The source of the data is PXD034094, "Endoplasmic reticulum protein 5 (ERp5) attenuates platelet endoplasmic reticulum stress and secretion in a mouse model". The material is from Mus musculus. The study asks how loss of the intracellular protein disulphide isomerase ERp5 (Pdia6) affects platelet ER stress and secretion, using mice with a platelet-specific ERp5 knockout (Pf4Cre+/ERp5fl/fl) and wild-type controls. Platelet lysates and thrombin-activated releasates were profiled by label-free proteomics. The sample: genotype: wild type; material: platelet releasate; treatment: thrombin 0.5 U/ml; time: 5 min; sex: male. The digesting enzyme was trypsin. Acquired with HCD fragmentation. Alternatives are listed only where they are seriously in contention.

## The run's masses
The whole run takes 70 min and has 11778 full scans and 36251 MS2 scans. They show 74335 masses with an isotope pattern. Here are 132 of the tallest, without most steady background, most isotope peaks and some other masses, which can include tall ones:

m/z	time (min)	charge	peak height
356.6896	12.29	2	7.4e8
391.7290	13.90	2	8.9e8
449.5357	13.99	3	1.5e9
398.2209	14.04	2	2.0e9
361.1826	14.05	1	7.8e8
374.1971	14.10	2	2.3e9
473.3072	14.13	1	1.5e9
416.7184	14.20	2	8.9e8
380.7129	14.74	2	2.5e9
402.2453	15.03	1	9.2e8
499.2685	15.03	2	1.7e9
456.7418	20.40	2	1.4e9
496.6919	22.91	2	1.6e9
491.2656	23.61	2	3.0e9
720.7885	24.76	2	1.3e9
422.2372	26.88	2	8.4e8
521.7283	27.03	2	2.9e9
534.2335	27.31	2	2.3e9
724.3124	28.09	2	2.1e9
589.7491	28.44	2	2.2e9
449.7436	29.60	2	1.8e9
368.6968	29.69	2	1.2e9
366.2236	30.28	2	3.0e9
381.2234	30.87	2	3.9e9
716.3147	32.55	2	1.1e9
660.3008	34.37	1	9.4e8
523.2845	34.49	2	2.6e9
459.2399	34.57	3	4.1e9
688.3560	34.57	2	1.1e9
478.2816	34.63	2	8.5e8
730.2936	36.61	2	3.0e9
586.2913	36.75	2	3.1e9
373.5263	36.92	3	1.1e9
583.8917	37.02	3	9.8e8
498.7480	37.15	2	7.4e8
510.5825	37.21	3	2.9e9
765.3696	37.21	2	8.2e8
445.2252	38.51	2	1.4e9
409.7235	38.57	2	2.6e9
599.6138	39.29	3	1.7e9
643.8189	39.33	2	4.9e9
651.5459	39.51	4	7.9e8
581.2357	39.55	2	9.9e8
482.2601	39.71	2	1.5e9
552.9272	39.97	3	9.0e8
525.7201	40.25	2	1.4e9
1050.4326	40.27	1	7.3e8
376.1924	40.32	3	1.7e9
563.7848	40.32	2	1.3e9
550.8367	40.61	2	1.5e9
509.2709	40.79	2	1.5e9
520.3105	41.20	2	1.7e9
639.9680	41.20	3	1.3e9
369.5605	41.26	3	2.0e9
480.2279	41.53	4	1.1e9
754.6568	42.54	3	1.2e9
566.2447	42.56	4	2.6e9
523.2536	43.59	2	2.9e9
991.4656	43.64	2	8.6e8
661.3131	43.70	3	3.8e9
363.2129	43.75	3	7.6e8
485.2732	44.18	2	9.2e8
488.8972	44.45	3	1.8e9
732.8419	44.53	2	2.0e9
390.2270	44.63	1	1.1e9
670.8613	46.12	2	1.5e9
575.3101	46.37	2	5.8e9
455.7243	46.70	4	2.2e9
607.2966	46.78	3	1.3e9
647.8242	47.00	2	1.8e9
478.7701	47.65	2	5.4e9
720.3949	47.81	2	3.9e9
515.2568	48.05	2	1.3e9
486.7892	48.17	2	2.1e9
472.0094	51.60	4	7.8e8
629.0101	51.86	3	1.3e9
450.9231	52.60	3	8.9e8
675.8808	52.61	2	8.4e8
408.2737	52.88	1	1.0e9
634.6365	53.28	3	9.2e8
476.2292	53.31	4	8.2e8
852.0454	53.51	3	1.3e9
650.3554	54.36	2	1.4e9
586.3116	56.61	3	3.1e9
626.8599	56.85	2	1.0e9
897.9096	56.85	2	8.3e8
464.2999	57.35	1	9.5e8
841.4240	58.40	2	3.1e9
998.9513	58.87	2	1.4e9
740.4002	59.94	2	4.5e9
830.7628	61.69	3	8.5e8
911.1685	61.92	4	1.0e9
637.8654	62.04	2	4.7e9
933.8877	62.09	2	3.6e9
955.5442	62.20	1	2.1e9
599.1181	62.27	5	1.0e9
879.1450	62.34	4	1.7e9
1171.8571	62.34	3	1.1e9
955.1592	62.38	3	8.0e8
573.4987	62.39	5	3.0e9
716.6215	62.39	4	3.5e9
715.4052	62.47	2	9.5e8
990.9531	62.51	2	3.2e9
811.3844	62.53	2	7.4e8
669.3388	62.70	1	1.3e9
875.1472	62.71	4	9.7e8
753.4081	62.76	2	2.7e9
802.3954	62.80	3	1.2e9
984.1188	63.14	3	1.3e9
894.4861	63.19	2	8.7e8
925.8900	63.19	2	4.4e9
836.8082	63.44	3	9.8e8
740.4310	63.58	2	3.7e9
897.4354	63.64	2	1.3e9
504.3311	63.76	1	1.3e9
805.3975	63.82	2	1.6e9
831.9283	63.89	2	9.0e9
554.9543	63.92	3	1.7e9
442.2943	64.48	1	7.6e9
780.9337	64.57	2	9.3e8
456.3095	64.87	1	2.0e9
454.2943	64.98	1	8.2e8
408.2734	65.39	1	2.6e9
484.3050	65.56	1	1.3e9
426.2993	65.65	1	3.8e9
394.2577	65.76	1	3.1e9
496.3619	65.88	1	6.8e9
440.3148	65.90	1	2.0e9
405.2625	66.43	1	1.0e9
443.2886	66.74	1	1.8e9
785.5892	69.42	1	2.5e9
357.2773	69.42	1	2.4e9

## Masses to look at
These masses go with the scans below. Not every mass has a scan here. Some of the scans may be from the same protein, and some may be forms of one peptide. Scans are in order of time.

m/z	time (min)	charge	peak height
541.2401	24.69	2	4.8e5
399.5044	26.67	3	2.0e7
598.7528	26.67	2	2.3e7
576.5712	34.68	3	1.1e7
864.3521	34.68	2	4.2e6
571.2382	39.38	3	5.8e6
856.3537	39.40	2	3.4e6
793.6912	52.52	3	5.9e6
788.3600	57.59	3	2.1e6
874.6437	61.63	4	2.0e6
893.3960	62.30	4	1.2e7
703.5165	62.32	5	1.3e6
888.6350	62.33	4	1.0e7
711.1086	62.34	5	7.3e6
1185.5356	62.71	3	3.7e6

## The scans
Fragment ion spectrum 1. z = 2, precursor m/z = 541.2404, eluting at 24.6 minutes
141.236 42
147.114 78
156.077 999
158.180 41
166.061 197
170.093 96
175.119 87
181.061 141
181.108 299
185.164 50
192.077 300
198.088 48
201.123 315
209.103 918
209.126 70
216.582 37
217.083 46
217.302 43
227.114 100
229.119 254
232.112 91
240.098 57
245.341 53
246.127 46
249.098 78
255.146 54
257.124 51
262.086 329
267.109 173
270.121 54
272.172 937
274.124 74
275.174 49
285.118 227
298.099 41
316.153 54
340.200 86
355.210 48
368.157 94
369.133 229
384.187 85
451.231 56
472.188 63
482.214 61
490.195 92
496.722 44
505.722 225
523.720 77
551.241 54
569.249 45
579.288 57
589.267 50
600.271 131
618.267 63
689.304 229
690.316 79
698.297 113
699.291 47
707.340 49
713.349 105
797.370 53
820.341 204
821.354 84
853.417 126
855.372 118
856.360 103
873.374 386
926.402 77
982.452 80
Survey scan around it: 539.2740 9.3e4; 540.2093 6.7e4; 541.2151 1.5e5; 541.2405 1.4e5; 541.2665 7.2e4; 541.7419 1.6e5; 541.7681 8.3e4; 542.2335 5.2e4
Assigned peaks: 156.077 -> y1, 181.108 -> a2, 201.123 -> int LS, 209.103 -> b2, 217.083 -> int SE, 229.119 -> int EV, 246.127 -> int C[Carbamidomethyl]L-CO, 257.124 -> y4^2+, 267.109 -> y2-H2O, 274.124 -> int C[Carbamidomethyl]L, 285.118 -> y2, 298.099 -> int HC[Carbamidomethyl], 316.153 -> int SEV, 369.133 -> b3, 384.187 -> y3, 482.214 -> b4, 490.195 -> int C[Carbamidomethyl]LSE, 496.722 -> y8-H2O^2+, 505.722 -> y8^2+, 551.241 -> b5-H2O, 569.249 -> b5, 600.271 -> y5, 698.297 -> b6, 713.349 -> y6, 797.370 -> b7, 855.372 -> y7-H2O, 873.374 -> y7, 926.402 -> b8
Putative peptide: AHC[Carbamidomethyl]LSEVEH
Reliability: secure, 99%
Other contenders: nothing close
Source protein: Albumin (Alb, P07724)

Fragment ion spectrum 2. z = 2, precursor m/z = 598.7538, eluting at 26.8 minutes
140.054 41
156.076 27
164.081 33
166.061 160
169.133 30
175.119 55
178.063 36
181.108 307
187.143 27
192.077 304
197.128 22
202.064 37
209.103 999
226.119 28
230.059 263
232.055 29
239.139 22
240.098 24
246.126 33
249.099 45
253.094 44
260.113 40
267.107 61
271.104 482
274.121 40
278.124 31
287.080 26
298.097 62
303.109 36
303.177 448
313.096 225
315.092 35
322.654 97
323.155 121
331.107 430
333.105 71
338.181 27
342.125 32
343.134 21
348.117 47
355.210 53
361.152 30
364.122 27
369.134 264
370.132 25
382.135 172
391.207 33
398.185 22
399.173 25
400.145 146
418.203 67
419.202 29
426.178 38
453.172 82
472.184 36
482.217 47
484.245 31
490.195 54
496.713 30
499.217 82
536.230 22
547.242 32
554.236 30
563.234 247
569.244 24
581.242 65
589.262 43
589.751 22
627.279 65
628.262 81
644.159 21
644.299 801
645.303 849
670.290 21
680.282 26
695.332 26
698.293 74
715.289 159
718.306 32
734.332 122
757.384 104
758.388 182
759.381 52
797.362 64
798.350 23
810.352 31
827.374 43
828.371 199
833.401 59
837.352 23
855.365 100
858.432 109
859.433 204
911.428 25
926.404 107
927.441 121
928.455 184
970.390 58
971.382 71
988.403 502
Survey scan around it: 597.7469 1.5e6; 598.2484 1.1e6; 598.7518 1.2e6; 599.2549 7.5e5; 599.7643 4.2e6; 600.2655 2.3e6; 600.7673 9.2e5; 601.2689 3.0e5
Compared with scan 1, the neutral mass is about 115.03 Da heavier. The peaks in common include that scan's b2, b3, b4, b5, b6, b7 and b8. Shifted by that mass: scan 1's y1 to 271.104 (y2 here), y2 to 400.145 (y3 here), y3 to 499.217 (y4 here), y5 to 715.289 (y6 here), y6 to 828.371 (y7 here).
Assigned peaks: 181.108 -> a2, 209.103 -> b2, 253.094 -> y2-H2O, 271.104 -> y2, 361.152 -> int C[Carbamidomethyl]LS, 369.134 -> b3, 382.135 -> y3-H2O, 400.145 -> y3, 482.217 -> b4, 490.195 -> int C[Carbamidomethyl]LSE, 499.217 -> y4, 563.234 -> y9^2+, 569.244 -> b5, 589.751 -> precursor-H2O^2+, 628.262 -> y5, 680.282 -> b6-H2O, 698.293 -> b6, 715.289 -> y6, 797.362 -> b7, 828.371 -> y7, 926.404 -> b8, 970.390 -> y8-H2O, 988.403 -> y8
Putative peptide: AHC[Carbamidomethyl]LSEVEHD
Reliability: secure, 99%
Other contenders: nothing close
Source protein: Albumin (Alb, P07724)

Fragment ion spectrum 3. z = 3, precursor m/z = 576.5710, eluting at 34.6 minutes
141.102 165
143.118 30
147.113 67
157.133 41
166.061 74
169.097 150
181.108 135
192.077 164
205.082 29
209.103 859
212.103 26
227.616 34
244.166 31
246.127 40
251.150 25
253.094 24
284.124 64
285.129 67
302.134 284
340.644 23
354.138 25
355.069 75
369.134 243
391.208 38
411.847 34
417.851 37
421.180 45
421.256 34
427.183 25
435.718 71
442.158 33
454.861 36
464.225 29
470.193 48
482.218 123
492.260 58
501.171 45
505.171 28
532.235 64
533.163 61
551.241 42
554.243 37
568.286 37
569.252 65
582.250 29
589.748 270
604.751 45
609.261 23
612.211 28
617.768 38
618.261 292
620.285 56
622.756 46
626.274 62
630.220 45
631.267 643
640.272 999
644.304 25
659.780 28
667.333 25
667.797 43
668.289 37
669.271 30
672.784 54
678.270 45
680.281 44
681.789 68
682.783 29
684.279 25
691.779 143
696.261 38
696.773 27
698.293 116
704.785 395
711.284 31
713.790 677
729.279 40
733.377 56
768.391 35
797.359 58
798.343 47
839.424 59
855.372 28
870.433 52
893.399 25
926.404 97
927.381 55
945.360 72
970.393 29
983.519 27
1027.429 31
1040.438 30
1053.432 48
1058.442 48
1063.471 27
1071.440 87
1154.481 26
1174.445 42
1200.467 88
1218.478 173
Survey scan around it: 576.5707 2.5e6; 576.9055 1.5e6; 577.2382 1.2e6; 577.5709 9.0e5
Compared with scan 2, this peptide measures about 531.20 Da heavier. Shared peaks include scan 2's b2, b3, b4, b5, b6, b7 and b8.
Assigned peaks: 141.102 -> int PA-CO, 169.097 -> int PA, 181.108 -> a2, 205.082 -> y2, 209.103 -> b2, 253.094 -> int HD, 284.124 -> y3-H2O, 285.129 -> b5^2+, 302.134 -> y3, 340.644 -> b6-H2O^2+, 354.138 -> int HDT, 369.134 -> b3, 482.218 -> b4, 532.235 -> b9^2+, 551.241 -> b5-H2O, 569.252 -> b5, 589.748 -> b10^2+, 631.267 -> b11-H2O^2+, 640.272 -> b11^2+, 698.293 -> b6, 704.785 -> b12-H2O^2+, 713.790 -> b12^2+, 797.359 -> b7, 926.404 -> b8, 1063.471 -> b9
Putative peptide: AHC[Carbamidomethyl]LSEVEHDTM[Oxidation]PAD
Reliability: secure, 99%
Other contenders: nothing close
Source protein: Albumin (Alb, P07724)

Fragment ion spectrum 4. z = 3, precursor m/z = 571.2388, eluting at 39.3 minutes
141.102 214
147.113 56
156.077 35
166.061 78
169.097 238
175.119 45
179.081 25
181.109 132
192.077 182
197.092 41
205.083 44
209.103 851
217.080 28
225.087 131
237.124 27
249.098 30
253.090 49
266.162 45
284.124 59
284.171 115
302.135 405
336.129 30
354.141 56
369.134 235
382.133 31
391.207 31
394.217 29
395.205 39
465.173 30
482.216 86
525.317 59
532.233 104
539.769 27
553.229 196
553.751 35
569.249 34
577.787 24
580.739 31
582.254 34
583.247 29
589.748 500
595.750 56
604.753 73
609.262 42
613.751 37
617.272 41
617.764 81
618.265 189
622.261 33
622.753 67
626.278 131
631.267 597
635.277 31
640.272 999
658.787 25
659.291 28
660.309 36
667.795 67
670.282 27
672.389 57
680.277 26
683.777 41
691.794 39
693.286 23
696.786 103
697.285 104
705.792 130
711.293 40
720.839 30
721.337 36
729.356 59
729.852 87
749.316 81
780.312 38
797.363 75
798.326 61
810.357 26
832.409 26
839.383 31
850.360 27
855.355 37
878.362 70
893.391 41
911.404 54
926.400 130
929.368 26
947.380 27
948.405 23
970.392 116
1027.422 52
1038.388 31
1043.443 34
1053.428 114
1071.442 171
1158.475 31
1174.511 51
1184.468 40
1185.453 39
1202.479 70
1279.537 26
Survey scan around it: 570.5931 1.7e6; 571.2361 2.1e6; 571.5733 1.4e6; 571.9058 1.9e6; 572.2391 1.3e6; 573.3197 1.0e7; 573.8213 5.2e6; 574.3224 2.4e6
Against scan 3, this peptide measures about 16.00 Da lighter. Recurring here: scan 3's b5, b7, b8, b9^2+, b10^2+, b11^2+, y2 and y3. Moved by the same mass, divided by the ion's charge: that scan's b12^2+ to 705.792.
Assigned peaks: 141.102 -> int PA-CO, 169.097 -> int PA, 181.109 -> a2, 205.083 -> y2, 209.103 -> b2, 217.080 -> int SE, 284.124 -> y3-H2O, 302.135 -> y3, 336.129 -> int HDT-H2O, 354.141 -> int HDT, 369.134 -> b3, 382.133 -> int EHD, 482.216 -> b4, 532.233 -> b9^2+, 569.249 -> b5, 580.739 -> b10-H2O^2+, 589.748 -> b10^2+, 631.267 -> b11-H2O^2+, 640.272 -> b11^2+, 680.277 -> b6-H2O, 696.786 -> b12-H2O^2+, 697.285 -> b12-H2O^2+ 13C, 705.792 -> b12^2+, 797.363 -> b7, 926.400 -> b8, 1279.537 -> b11
Putative peptide: AHC[Carbamidomethyl]LSEVEHDTMPAD
Reliability: secure, 99%
Other contenders: nothing close
Source protein: Albumin (Alb, P07724)

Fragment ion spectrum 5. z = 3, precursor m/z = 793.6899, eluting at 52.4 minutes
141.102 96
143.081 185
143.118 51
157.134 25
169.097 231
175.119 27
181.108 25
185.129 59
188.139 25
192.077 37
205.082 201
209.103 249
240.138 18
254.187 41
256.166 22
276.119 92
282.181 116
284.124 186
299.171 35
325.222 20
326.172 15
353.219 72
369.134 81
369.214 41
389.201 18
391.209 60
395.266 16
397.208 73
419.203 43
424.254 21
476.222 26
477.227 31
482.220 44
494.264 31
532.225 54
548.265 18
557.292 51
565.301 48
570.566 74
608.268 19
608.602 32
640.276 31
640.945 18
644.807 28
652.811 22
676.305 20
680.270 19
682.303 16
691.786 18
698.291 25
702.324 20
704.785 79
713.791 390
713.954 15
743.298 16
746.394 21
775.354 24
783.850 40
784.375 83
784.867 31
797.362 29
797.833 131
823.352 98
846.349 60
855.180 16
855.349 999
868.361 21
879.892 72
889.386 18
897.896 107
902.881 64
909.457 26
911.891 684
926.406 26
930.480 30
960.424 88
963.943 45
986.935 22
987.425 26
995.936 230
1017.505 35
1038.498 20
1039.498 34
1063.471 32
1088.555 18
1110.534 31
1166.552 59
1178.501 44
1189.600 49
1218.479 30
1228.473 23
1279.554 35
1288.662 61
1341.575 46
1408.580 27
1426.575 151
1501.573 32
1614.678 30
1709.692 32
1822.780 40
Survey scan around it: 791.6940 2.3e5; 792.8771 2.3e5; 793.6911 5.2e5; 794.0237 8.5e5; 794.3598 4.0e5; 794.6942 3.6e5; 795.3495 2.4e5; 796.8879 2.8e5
Compared with scan 3, the neutral mass is about 651.36 Da heavier. The peaks in common include scan 3's b4, b6, b7, b8, b9, b11^2+, b12^2+ and y2.
Assigned peaks: 141.102 -> int PA-CO, 143.081 -> int AA, 157.134 -> int AI-CO, 169.097 -> int PA, 181.108 -> a2, 185.129 -> int AI, 205.082 -> y2, 209.103 -> b2, 256.166 -> int AIA, 276.119 -> y3, 282.181 -> int LPA, 284.124 -> int PAD, 326.172 -> int DLP, 353.219 -> int PAIA, 369.134 -> b3, 389.201 -> y4, 395.266 -> int LPAI, 397.208 -> int PADL, 424.254 -> int PAIAA, 482.220 -> b4, 494.264 -> int PADLP, 557.292 -> y6, 565.301 -> int PADLPA, 640.276 -> b11^2+, 698.291 -> b6, 704.785 -> b12-H2O^2+, 713.791 -> b12^2+, 797.362 -> b7, 797.833 -> b14^2+, 846.349 -> b15-H2O^2+, 855.349 -> b15^2+, 902.881 -> b16-H2O^2+, 911.891 -> b16^2+, 926.406 -> b8, 960.424 -> b17^2+, 986.935 -> b18-H2O^2+, 995.936 -> b18^2+, 1063.471 -> b9, 1178.501 -> b10, 1279.554 -> b11, 1408.580 -> b12-H2O, 1426.575 -> b12, 1709.692 -> b15, 1822.780 -> b16
Putative peptide: AHC[Carbamidomethyl]LSEVEHDTM[Oxidation]PADLPAIAAD
Reliability: secure, 99%
Other contenders: nothing close
Source protein: Albumin (Alb, P07724)

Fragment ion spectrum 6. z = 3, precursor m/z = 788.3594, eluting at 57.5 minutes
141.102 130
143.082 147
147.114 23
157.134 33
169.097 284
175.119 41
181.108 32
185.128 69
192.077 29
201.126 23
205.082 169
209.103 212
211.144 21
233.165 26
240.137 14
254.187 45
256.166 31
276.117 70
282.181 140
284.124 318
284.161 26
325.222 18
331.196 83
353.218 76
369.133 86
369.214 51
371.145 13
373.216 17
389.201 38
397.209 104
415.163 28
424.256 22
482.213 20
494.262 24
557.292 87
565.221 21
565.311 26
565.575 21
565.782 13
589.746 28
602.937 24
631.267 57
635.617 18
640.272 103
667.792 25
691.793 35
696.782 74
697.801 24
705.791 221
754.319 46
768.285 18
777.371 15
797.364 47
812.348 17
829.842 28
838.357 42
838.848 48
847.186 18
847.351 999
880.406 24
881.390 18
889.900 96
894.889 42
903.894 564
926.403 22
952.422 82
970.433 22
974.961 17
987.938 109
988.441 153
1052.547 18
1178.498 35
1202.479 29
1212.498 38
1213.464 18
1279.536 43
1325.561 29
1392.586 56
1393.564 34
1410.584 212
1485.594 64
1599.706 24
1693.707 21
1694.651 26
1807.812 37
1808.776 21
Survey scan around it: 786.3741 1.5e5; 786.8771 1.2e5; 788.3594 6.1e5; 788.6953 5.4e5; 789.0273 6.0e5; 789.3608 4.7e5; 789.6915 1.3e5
Compared with scan 5, the neutral mass is about 15.99 Da lighter. The peaks in common include scan 5's b8, b10, b11, b11^2+, y2, y3, y4 and y6. Shifted by that mass, divided by the ion's charge: that scan's b12 to 1410.584, b12^2+ to 705.791, b15 to 1693.707, b15^2+ to 847.351, b16^2+ to 903.894.
Assigned peaks: 141.102 -> int PA-CO, 143.082 -> int AA, 157.134 -> int AI-CO, 169.097 -> int PA, 181.108 -> a2, 185.128 -> int AI, 205.082 -> y2, 209.103 -> b2, 211.144 -> int LP, 256.166 -> int AIA, 276.117 -> y3, 282.181 -> int LPA, 284.124 -> int PAD, 353.218 -> int PAIA, 369.133 -> b3, 389.201 -> y4, 397.209 -> int PADL, 415.163 -> int MPAD, 424.256 -> int PAIAA, 482.213 -> b4, 494.262 -> int PADLP, 557.292 -> y6, 589.746 -> b10^2+, 631.267 -> b11-H2O^2+, 640.272 -> b11^2+, 696.782 -> b12-H2O^2+, 705.791 -> b12^2+, 754.319 -> b13^2+, 797.364 -> b7, 847.351 -> b15^2+, 894.889 -> b16-H2O^2+, 903.894 -> b16^2+, 926.403 -> b8, 952.422 -> b17^2+, 987.938 -> b18^2+, 988.441 -> b18^2+ 13C, 1178.498 -> b10, 1279.536 -> b11, 1410.584 -> b12, 1693.707 -> b15
Putative peptide: AHC[Carbamidomethyl]LSEVEHDTMPADLPAIAAD
Reliability: secure, 99%
Other contenders: nothing close
Source protein: Albumin (Alb, P07724)

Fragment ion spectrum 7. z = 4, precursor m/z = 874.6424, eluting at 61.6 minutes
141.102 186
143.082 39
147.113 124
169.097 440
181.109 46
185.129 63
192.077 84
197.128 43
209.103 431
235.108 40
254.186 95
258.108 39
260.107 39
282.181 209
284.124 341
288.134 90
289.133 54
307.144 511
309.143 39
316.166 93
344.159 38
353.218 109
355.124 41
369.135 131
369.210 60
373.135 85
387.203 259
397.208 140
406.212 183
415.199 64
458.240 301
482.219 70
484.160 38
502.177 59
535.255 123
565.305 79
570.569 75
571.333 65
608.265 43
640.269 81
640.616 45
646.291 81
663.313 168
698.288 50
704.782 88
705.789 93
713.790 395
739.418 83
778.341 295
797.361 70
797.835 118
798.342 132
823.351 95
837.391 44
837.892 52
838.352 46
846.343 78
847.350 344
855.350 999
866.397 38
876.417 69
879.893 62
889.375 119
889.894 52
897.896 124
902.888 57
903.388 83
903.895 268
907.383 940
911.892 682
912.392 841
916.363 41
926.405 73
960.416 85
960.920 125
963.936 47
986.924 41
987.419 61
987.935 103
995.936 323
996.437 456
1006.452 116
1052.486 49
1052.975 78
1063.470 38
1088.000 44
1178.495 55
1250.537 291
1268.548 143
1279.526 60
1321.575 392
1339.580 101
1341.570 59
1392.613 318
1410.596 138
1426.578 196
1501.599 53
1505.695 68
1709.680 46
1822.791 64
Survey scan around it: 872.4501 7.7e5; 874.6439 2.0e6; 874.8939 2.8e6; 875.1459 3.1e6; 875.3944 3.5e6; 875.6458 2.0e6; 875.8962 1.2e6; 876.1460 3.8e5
Compared with scan 5, the neutral mass is about 1116.49 Da heavier. The peaks in common include that scan's b12^2+, b14^2+, b15, b15^2+, b16, b16^2+, b17^2+ and b18^2+. Shifted by that mass: scan 5's y2 to 1321.575 (y11 here), y3 to 1392.613 (y12 here), y4 to 1505.695 (y13 here).
Assigned peaks: 141.102 -> int PA-CO, 143.082 -> int AA, 147.113 -> y1, 169.097 -> int PA, 181.109 -> a2, 185.129 -> int AI, 209.103 -> b2, 258.108 -> int QE, 260.107 -> int VC[Carbamidomethyl], 282.181 -> int LPA, 284.124 -> int PAD, 289.133 -> y2-H2O, 307.144 -> y2, 344.159 -> int D[Dehydrated]FV, 353.218 -> int PAIA, 355.124 -> int EDQ-H2O, 369.135 -> b3, 373.135 -> int EDQ, 397.208 -> int PADL, 406.212 -> y3, 415.199 -> int AD[Dehydrated]FV, 482.219 -> b4, 502.177 -> int EDQE, 535.255 -> y4, 570.569 -> b15^3+, 608.265 -> b16^3+, 640.269 -> b11^2+, 640.616 -> b17^3+, 646.291 -> y5-NH3, 663.313 -> y5, 698.288 -> b6, 704.782 -> b12-H2O^2+, 713.790 -> b12^2+, 778.341 -> y6, 797.361 -> b7, 797.835 -> b14^2+, 798.342 -> b14^2+ 13C, 837.391 -> y15^2+, 837.892 -> y15^2+ 13C, 846.343 -> b15-H2O^2+, 855.350 -> b15^2+, 889.375 -> y7-H2O, 902.888 -> b16-H2O^2+, 903.388 -> b16-H2O^2+ 13C, 907.383 -> y7, 911.892 -> b16^2+, 912.392 -> b16^2+ 13C, 926.405 -> b8, 960.416 -> b17^2+, 960.920 -> b17^2+ 13C, 986.924 -> b18-H2O^2+, 987.419 -> b18-H2O^2+ 13C, 995.936 -> b18^2+, 996.437 -> b18^2+ 13C, 1006.452 -> y8, 1052.486 -> b19^2+, 1063.470 -> b9, 1088.000 -> b20^2+, 1178.495 -> b10, 1250.537 -> y10, 1321.575 -> y11, 1392.613 -> y12, 1426.578 -> b12, 1505.695 -> y13, 1709.680 -> b15, 1822.791 -> b16
Putative peptide: AHC[Carbamidomethyl]LSEVEHDTM[Oxidation]PADLPAIAAD[Dehydrated]FVEDQEVC[Carbamidomethyl]K
Reliability: favoured, 80%
Other contenders: nothing close
Source protein: Albumin (Alb, P07724), if the peptide is right

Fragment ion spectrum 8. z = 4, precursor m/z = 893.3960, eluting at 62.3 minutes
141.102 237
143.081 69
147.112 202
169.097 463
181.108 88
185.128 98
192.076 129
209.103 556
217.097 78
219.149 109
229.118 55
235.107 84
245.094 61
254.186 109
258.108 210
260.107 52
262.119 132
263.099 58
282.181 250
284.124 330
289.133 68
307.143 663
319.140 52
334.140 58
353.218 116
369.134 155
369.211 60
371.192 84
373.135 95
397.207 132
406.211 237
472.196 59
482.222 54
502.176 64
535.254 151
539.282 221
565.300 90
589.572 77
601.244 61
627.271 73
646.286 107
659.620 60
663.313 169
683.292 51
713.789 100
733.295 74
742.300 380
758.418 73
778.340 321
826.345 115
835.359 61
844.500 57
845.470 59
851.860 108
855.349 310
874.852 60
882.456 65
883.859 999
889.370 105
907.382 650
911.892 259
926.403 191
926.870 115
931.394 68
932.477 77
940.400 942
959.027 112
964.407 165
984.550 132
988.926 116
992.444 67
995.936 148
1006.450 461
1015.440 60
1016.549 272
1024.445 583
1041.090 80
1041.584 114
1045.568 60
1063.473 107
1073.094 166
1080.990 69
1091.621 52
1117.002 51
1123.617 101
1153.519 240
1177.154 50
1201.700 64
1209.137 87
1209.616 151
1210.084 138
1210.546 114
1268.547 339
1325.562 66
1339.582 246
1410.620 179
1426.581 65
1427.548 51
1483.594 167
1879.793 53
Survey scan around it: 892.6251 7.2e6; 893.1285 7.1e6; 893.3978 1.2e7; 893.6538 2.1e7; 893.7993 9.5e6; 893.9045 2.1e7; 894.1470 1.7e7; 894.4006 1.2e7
Assigned peaks: 141.102 -> int PA-CO, 143.081 -> int AA, 147.112 -> y1, 169.097 -> int PA, 181.108 -> a2, 185.128 -> int AI, 209.103 -> b2, 229.118 -> int EV, 245.094 -> int M[Oxidation]P, 258.108 -> int QE, 260.107 -> int VC[Carbamidomethyl], 282.181 -> int LPA, 284.124 -> int PAD, 289.133 -> y2-H2O, 307.143 -> y2, 334.140 -> int ADF, 353.218 -> int PAIA, 369.134 -> b3, 371.192 -> int IAAD, 373.135 -> int EDQ, 397.207 -> int PADL, 406.211 -> y3, 482.222 -> b4, 502.176 -> int EDQE, 535.254 -> y4, 539.282 -> int PAIAAD, 565.300 -> int PADLPA, 589.572 -> b15^3+, 627.271 -> b16^3+, 646.286 -> y5-NH3, 659.620 -> b17^3+, 663.313 -> y5, 683.292 -> b18^3+, 733.295 -> b12-H2O^2+, 742.300 -> b12^2+, 778.340 -> y6, 826.345 -> b14^2+, 874.852 -> b15-H2O^2+, 883.859 -> b15^2+, 889.370 -> y7-H2O, 907.382 -> y7, 926.403 -> b8, 931.394 -> b16-H2O^2+, 940.400 -> b16^2+, 988.926 -> b17^2+, 1006.450 -> y8, 1015.440 -> b18-H2O^2+, 1024.445 -> b18^2+, 1080.990 -> b19^2+, 1153.519 -> y9, 1268.547 -> y10, 1339.582 -> y11, 1410.620 -> y12, 1483.594 -> b12, 1879.793 -> b16
Putative peptide: AHC[Carbamidomethyl]LSEVEH[Carbamidomethyl]DTM[Oxidation]PADLPAIAADFVEDQEVC[Carbamidomethyl]K
Reliability: outside chance, 30%
Other contenders: AHC[Carbamidomethyl]LSEVEHD[Carbamidomethyl]TM[Oxidation]PADLPAIAADFVEDQEVC[Carbamidomethyl]K, outside chance, 5%
Positional isomers that this scan does not fully resolve.
Source protein: Albumin (Alb, P07724), if the peptide is right

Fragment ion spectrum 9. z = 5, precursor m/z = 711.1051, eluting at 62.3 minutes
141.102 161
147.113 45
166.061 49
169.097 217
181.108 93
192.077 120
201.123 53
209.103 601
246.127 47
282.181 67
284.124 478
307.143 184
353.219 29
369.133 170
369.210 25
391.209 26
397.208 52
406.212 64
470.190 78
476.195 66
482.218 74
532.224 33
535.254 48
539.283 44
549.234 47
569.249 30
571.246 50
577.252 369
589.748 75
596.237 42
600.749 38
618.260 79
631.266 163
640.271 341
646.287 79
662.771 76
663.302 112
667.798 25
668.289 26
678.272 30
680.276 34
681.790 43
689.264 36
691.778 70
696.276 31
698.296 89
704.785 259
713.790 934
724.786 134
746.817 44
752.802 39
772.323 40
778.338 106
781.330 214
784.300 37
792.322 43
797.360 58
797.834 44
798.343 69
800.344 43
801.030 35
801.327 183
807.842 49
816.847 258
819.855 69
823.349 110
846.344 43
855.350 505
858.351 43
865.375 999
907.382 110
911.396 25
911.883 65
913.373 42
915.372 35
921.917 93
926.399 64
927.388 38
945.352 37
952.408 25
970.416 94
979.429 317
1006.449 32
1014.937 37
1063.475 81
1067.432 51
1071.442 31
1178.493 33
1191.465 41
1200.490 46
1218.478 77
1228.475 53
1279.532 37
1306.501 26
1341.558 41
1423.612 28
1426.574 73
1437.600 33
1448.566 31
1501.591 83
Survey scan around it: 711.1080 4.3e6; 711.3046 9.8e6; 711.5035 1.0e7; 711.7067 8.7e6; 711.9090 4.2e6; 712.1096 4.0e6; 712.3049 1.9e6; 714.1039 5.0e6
Relative to scan 5, this peptide measures about 1172.44 Da heavier. The peaks in common include scan 5's b10, b11, b11^2+, b12, b12^2+, b14^2+, b15^2+ and b16^2+. Moved by the same mass: scan 5's y3 to 1448.566 (y12 here).
Assigned peaks: 141.102 -> int PA-CO, 147.113 -> y1, 169.097 -> int PA, 181.108 -> a2, 201.123 -> int LS, 209.103 -> b2, 282.181 -> int LPA, 284.124 -> int PAD, 307.143 -> y2, 353.219 -> int PAIA, 369.133 -> b3, 397.208 -> int PADL, 406.212 -> y3, 476.195 -> b12^3+, 482.218 -> b4, 532.224 -> b14^3+, 535.254 -> y4, 569.249 -> b5, 589.748 -> b10^2+, 631.266 -> b11-H2O^2+, 640.271 -> b11^2+, 646.287 -> y5-NH3, 680.276 -> b6-H2O, 689.264 -> y11^2+, 698.296 -> b6, 704.785 -> b12-H2O^2+, 713.790 -> b12^2+, 724.786 -> y12^2+, 772.323 -> y13-H2O^2+, 778.338 -> y6, 781.330 -> y13^2+, 797.360 -> b7, 797.834 -> b14^2+, 798.343 -> b14^2+ 13C, 800.344 -> b22^3+, 807.842 -> y14-H2O^2+, 816.847 -> y14^2+, 846.344 -> b15-H2O^2+, 855.350 -> b15^2+, 865.375 -> y15^2+, 907.382 -> y7, 911.883 -> b16^2+, 921.917 -> y16^2+, 926.399 -> b8, 970.416 -> y17-H2O^2+, 979.429 -> y17^2+, 1006.449 -> y8, 1178.493 -> b10, 1279.532 -> b11, 1306.501 -> y10, 1426.574 -> b12, 1448.566 -> y12
Putative peptide: AHC[Carbamidomethyl]LSEVEHDTM[Oxidation]PADLPAIAADFVEDQEVC[Carbamidomethyl]K, carrying a calcium ion in place of two protons (+37.947 Da) at an undetermined site
Reliability: probable, 90%
Other contenders: nothing close
Source protein: Albumin (Alb, P07724)

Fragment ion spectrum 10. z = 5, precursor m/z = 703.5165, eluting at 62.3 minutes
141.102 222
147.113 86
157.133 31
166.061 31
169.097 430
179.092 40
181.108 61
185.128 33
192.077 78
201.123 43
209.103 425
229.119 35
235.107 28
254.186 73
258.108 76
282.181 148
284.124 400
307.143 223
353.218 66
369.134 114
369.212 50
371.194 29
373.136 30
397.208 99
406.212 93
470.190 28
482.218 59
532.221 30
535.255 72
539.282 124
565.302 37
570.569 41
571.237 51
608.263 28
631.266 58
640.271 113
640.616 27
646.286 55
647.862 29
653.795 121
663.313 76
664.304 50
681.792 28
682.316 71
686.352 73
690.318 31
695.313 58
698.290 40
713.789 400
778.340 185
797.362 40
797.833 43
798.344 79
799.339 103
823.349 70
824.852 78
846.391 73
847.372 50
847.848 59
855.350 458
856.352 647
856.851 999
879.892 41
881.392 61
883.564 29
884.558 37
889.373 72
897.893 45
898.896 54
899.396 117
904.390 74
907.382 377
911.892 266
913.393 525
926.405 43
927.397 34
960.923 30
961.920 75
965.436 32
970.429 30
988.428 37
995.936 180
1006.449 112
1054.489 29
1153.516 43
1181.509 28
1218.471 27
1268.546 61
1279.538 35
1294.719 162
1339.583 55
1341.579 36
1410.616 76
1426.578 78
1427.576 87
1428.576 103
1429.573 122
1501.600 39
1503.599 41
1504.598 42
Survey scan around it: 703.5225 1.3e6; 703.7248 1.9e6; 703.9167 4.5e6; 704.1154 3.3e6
Against scan 9, this peptide measures about 37.94 Da lighter. The peaks in common include scan 9's b16^2+, y1, y2, y3, y4, y6, y7 and y8. Moved by the same mass: scan 9's y10 to 1268.546, y12 to 1410.616.
Assigned peaks: 147.113 -> y1, 181.108 -> a2, 209.103 -> b2, 258.108 -> int AAD, 282.181 -> int LPA, 284.124 -> int PAD, 307.143 -> y2, 353.218 -> int PAIA, 369.134 -> b3, 371.194 -> int IAAD, 373.136 -> int EDQ, 397.208 -> int PADL, 406.212 -> y3, 482.218 -> b4, 532.221 -> b14^3+, 535.255 -> y4, 539.282 -> int PAIAAD, 570.569 -> b15^3+, 608.263 -> b16^3+, 631.266 -> b11-H2O^2+, 640.271 -> b11^2+, 640.616 -> b17^3+, 646.286 -> y5-NH3, 663.313 -> y5, 698.290 -> b6, 713.789 -> b12^2+, 778.340 -> y6, 797.362 -> b7, 797.833 -> b14^2+, 855.350 -> b15^2+, 889.373 -> y7-H2O, 907.382 -> y7, 911.892 -> b16^2+, 926.405 -> b8, 995.936 -> b18^2+, 1006.449 -> y8, 1153.516 -> y9, 1268.546 -> y10, 1279.538 -> b11, 1339.583 -> y11, 1410.616 -> y12, 1426.578 -> b12, 1427.576 -> b12 13C, 1428.576 -> b12 13C2, 1429.573 -> b12 13C3
Putative peptide: AHC[Carbamidomethyl]LSEVEHDTM[Oxidation]PADLPAIAADFVEDQEVC[Carbamidomethyl]K
Reliability: secure, 99%
Other contenders: nothing close
Source protein: Albumin (Alb, P07724)

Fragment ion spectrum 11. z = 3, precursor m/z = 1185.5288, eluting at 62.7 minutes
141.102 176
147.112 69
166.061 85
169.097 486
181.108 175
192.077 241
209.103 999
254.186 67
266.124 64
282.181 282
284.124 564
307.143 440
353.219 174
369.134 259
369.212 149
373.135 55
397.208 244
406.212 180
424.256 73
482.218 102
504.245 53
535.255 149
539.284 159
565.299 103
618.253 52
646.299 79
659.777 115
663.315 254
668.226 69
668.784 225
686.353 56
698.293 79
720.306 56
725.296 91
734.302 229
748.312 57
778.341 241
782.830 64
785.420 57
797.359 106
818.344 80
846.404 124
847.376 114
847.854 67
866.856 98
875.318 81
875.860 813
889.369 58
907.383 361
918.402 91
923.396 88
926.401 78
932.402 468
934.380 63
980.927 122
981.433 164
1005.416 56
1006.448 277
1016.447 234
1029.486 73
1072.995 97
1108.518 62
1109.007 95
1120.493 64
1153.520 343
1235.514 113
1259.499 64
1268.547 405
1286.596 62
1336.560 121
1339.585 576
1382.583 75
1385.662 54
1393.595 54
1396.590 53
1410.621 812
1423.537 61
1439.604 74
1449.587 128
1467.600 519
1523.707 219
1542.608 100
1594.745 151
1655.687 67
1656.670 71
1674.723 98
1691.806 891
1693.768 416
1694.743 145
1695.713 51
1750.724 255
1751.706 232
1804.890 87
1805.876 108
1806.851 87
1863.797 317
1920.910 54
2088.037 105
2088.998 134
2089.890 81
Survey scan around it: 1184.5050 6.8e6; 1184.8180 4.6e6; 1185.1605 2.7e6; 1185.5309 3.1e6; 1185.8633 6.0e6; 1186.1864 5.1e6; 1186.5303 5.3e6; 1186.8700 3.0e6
Compared with scan 10, this peptide measures about 41.02 Da heavier. Recurring here: scan 10's y5, y6, y7, y8, y9, y10, y11 and y12. Shifted by that mass, divided by the ion's charge: scan 10's b12 to 1467.600, b12^2+ to 734.302, b14^2+ to 818.344, b15^2+ to 875.860, b16^2+ to 932.402.
Assigned peaks: 141.102 -> int PA-CO, 147.112 -> y1, 169.097 -> int PA, 181.108 -> a2, 209.103 -> b2, 282.181 -> int LPA, 284.124 -> int PAD, 307.143 -> y2, 353.219 -> int PAIA, 369.134 -> b3, 373.135 -> int EDQ, 397.208 -> int PADL, 406.212 -> y3, 424.256 -> int PAIAA, 482.218 -> b4, 535.255 -> y4, 539.284 -> int PAIAAD, 565.299 -> int PADLPA, 618.253 -> b10^2+, 659.777 -> b11-H2O^2+, 663.315 -> y5, 668.784 -> b11^2+, 698.293 -> b6, 725.296 -> b12-H2O^2+, 734.302 -> b12^2+, 778.341 -> y6, 782.830 -> b13^2+, 797.359 -> b7, 818.344 -> b14^2+, 846.404 -> y15^2+, 866.856 -> b15-H2O^2+, 875.860 -> b15^2+, 889.369 -> y7-H2O, 907.383 -> y7, 923.396 -> b16-H2O^2+, 926.401 -> b8, 932.402 -> b16^2+, 980.927 -> b17^2+, 981.433 -> b17^2+ 13C, 1006.448 -> y8, 1016.447 -> b18^2+, 1072.995 -> b19^2+, 1108.518 -> b20^2+, 1120.493 -> b9, 1153.520 -> y9, 1235.514 -> b10, 1268.547 -> y10, 1336.560 -> b11, 1339.585 -> y11, 1393.595 -> y12-NH3, 1410.621 -> y12, 1439.604 -> a12, 1449.587 -> b12-H2O, 1467.600 -> b12, 1523.707 -> y13, 1594.745 -> y14, 1691.806 -> y15, 1750.724 -> b15, 1804.890 -> y16, 1863.797 -> b16
Putative peptide: AHC[Carbamidomethyl]LSEVEH[Carbamidomethyl]DTMPADLPAIAADFVEDQEVC[Carbamidomethyl]K
Reliability: favoured, 70%
Other contenders: nothing close
Source protein: Albumin (Alb, P07724), if the peptide is right

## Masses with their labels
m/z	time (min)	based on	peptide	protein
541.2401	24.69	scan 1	AHC[Carbamidomethyl]LSEVEH	Alb
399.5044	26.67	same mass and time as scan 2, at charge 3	AHC[Carbamidomethyl]LSEVEHD	Alb
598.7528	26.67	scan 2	AHC[Carbamidomethyl]LSEVEHD	Alb
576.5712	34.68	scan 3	AHC[Carbamidomethyl]LSEVEHDTM[Oxidation]PAD	Alb
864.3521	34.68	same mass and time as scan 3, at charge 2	AHC[Carbamidomethyl]LSEVEHDTM[Oxidation]PAD	Alb
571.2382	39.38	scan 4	AHC[Carbamidomethyl]LSEVEHDTMPAD	Alb
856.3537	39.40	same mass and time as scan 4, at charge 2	AHC[Carbamidomethyl]LSEVEHDTMPAD	Alb
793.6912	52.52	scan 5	AHC[Carbamidomethyl]LSEVEHDTM[Oxidation]PADLPAIAAD	Alb
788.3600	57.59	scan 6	AHC[Carbamidomethyl]LSEVEHDTMPADLPAIAAD	Alb
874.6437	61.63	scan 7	AHC[Carbamidomethyl]LSEVEHDTM[Oxidation]PADLPAIAAD[Dehydrated]FVEDQEVC[Carbamidomethyl]K (uncertain)	Alb, if the peptide is right
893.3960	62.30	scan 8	AHC[Carbamidomethyl]LSEVEH[Carbamidomethyl]DTM[Oxidation]PADLPAIAADFVEDQEVC[Carbamidomethyl]K (only a guess)	Alb, if the peptide is right
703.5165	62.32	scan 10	AHC[Carbamidomethyl]LSEVEHDTM[Oxidation]PADLPAIAADFVEDQEVC[Carbamidomethyl]K	Alb
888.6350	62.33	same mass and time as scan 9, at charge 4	AHC[Carbamidomethyl]LSEVEHDTM[Oxidation]PADLPAIAADFVEDQEVC[Carbamidomethyl]K plus a calcium ion in place of two protons (+37.947 Da), site not determined	Alb
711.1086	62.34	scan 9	AHC[Carbamidomethyl]LSEVEHDTM[Oxidation]PADLPAIAADFVEDQEVC[Carbamidomethyl]K with a calcium ion in place of two protons (+37.947 Da); the site is not settled	Alb
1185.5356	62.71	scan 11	AHC[Carbamidomethyl]LSEVEH[Carbamidomethyl]DTMPADLPAIAADFVEDQEVC[Carbamidomethyl]K (uncertain)	Alb, if the peptide is right

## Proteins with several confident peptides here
- Scans 1, 2, 3, 4, 5, 6, 9 and 10: 5 peptides of Albumin (Alb, P07724). These scans cover residues 311-341 of its 608 residues. Scans 7, 8 and 11 may belong here too.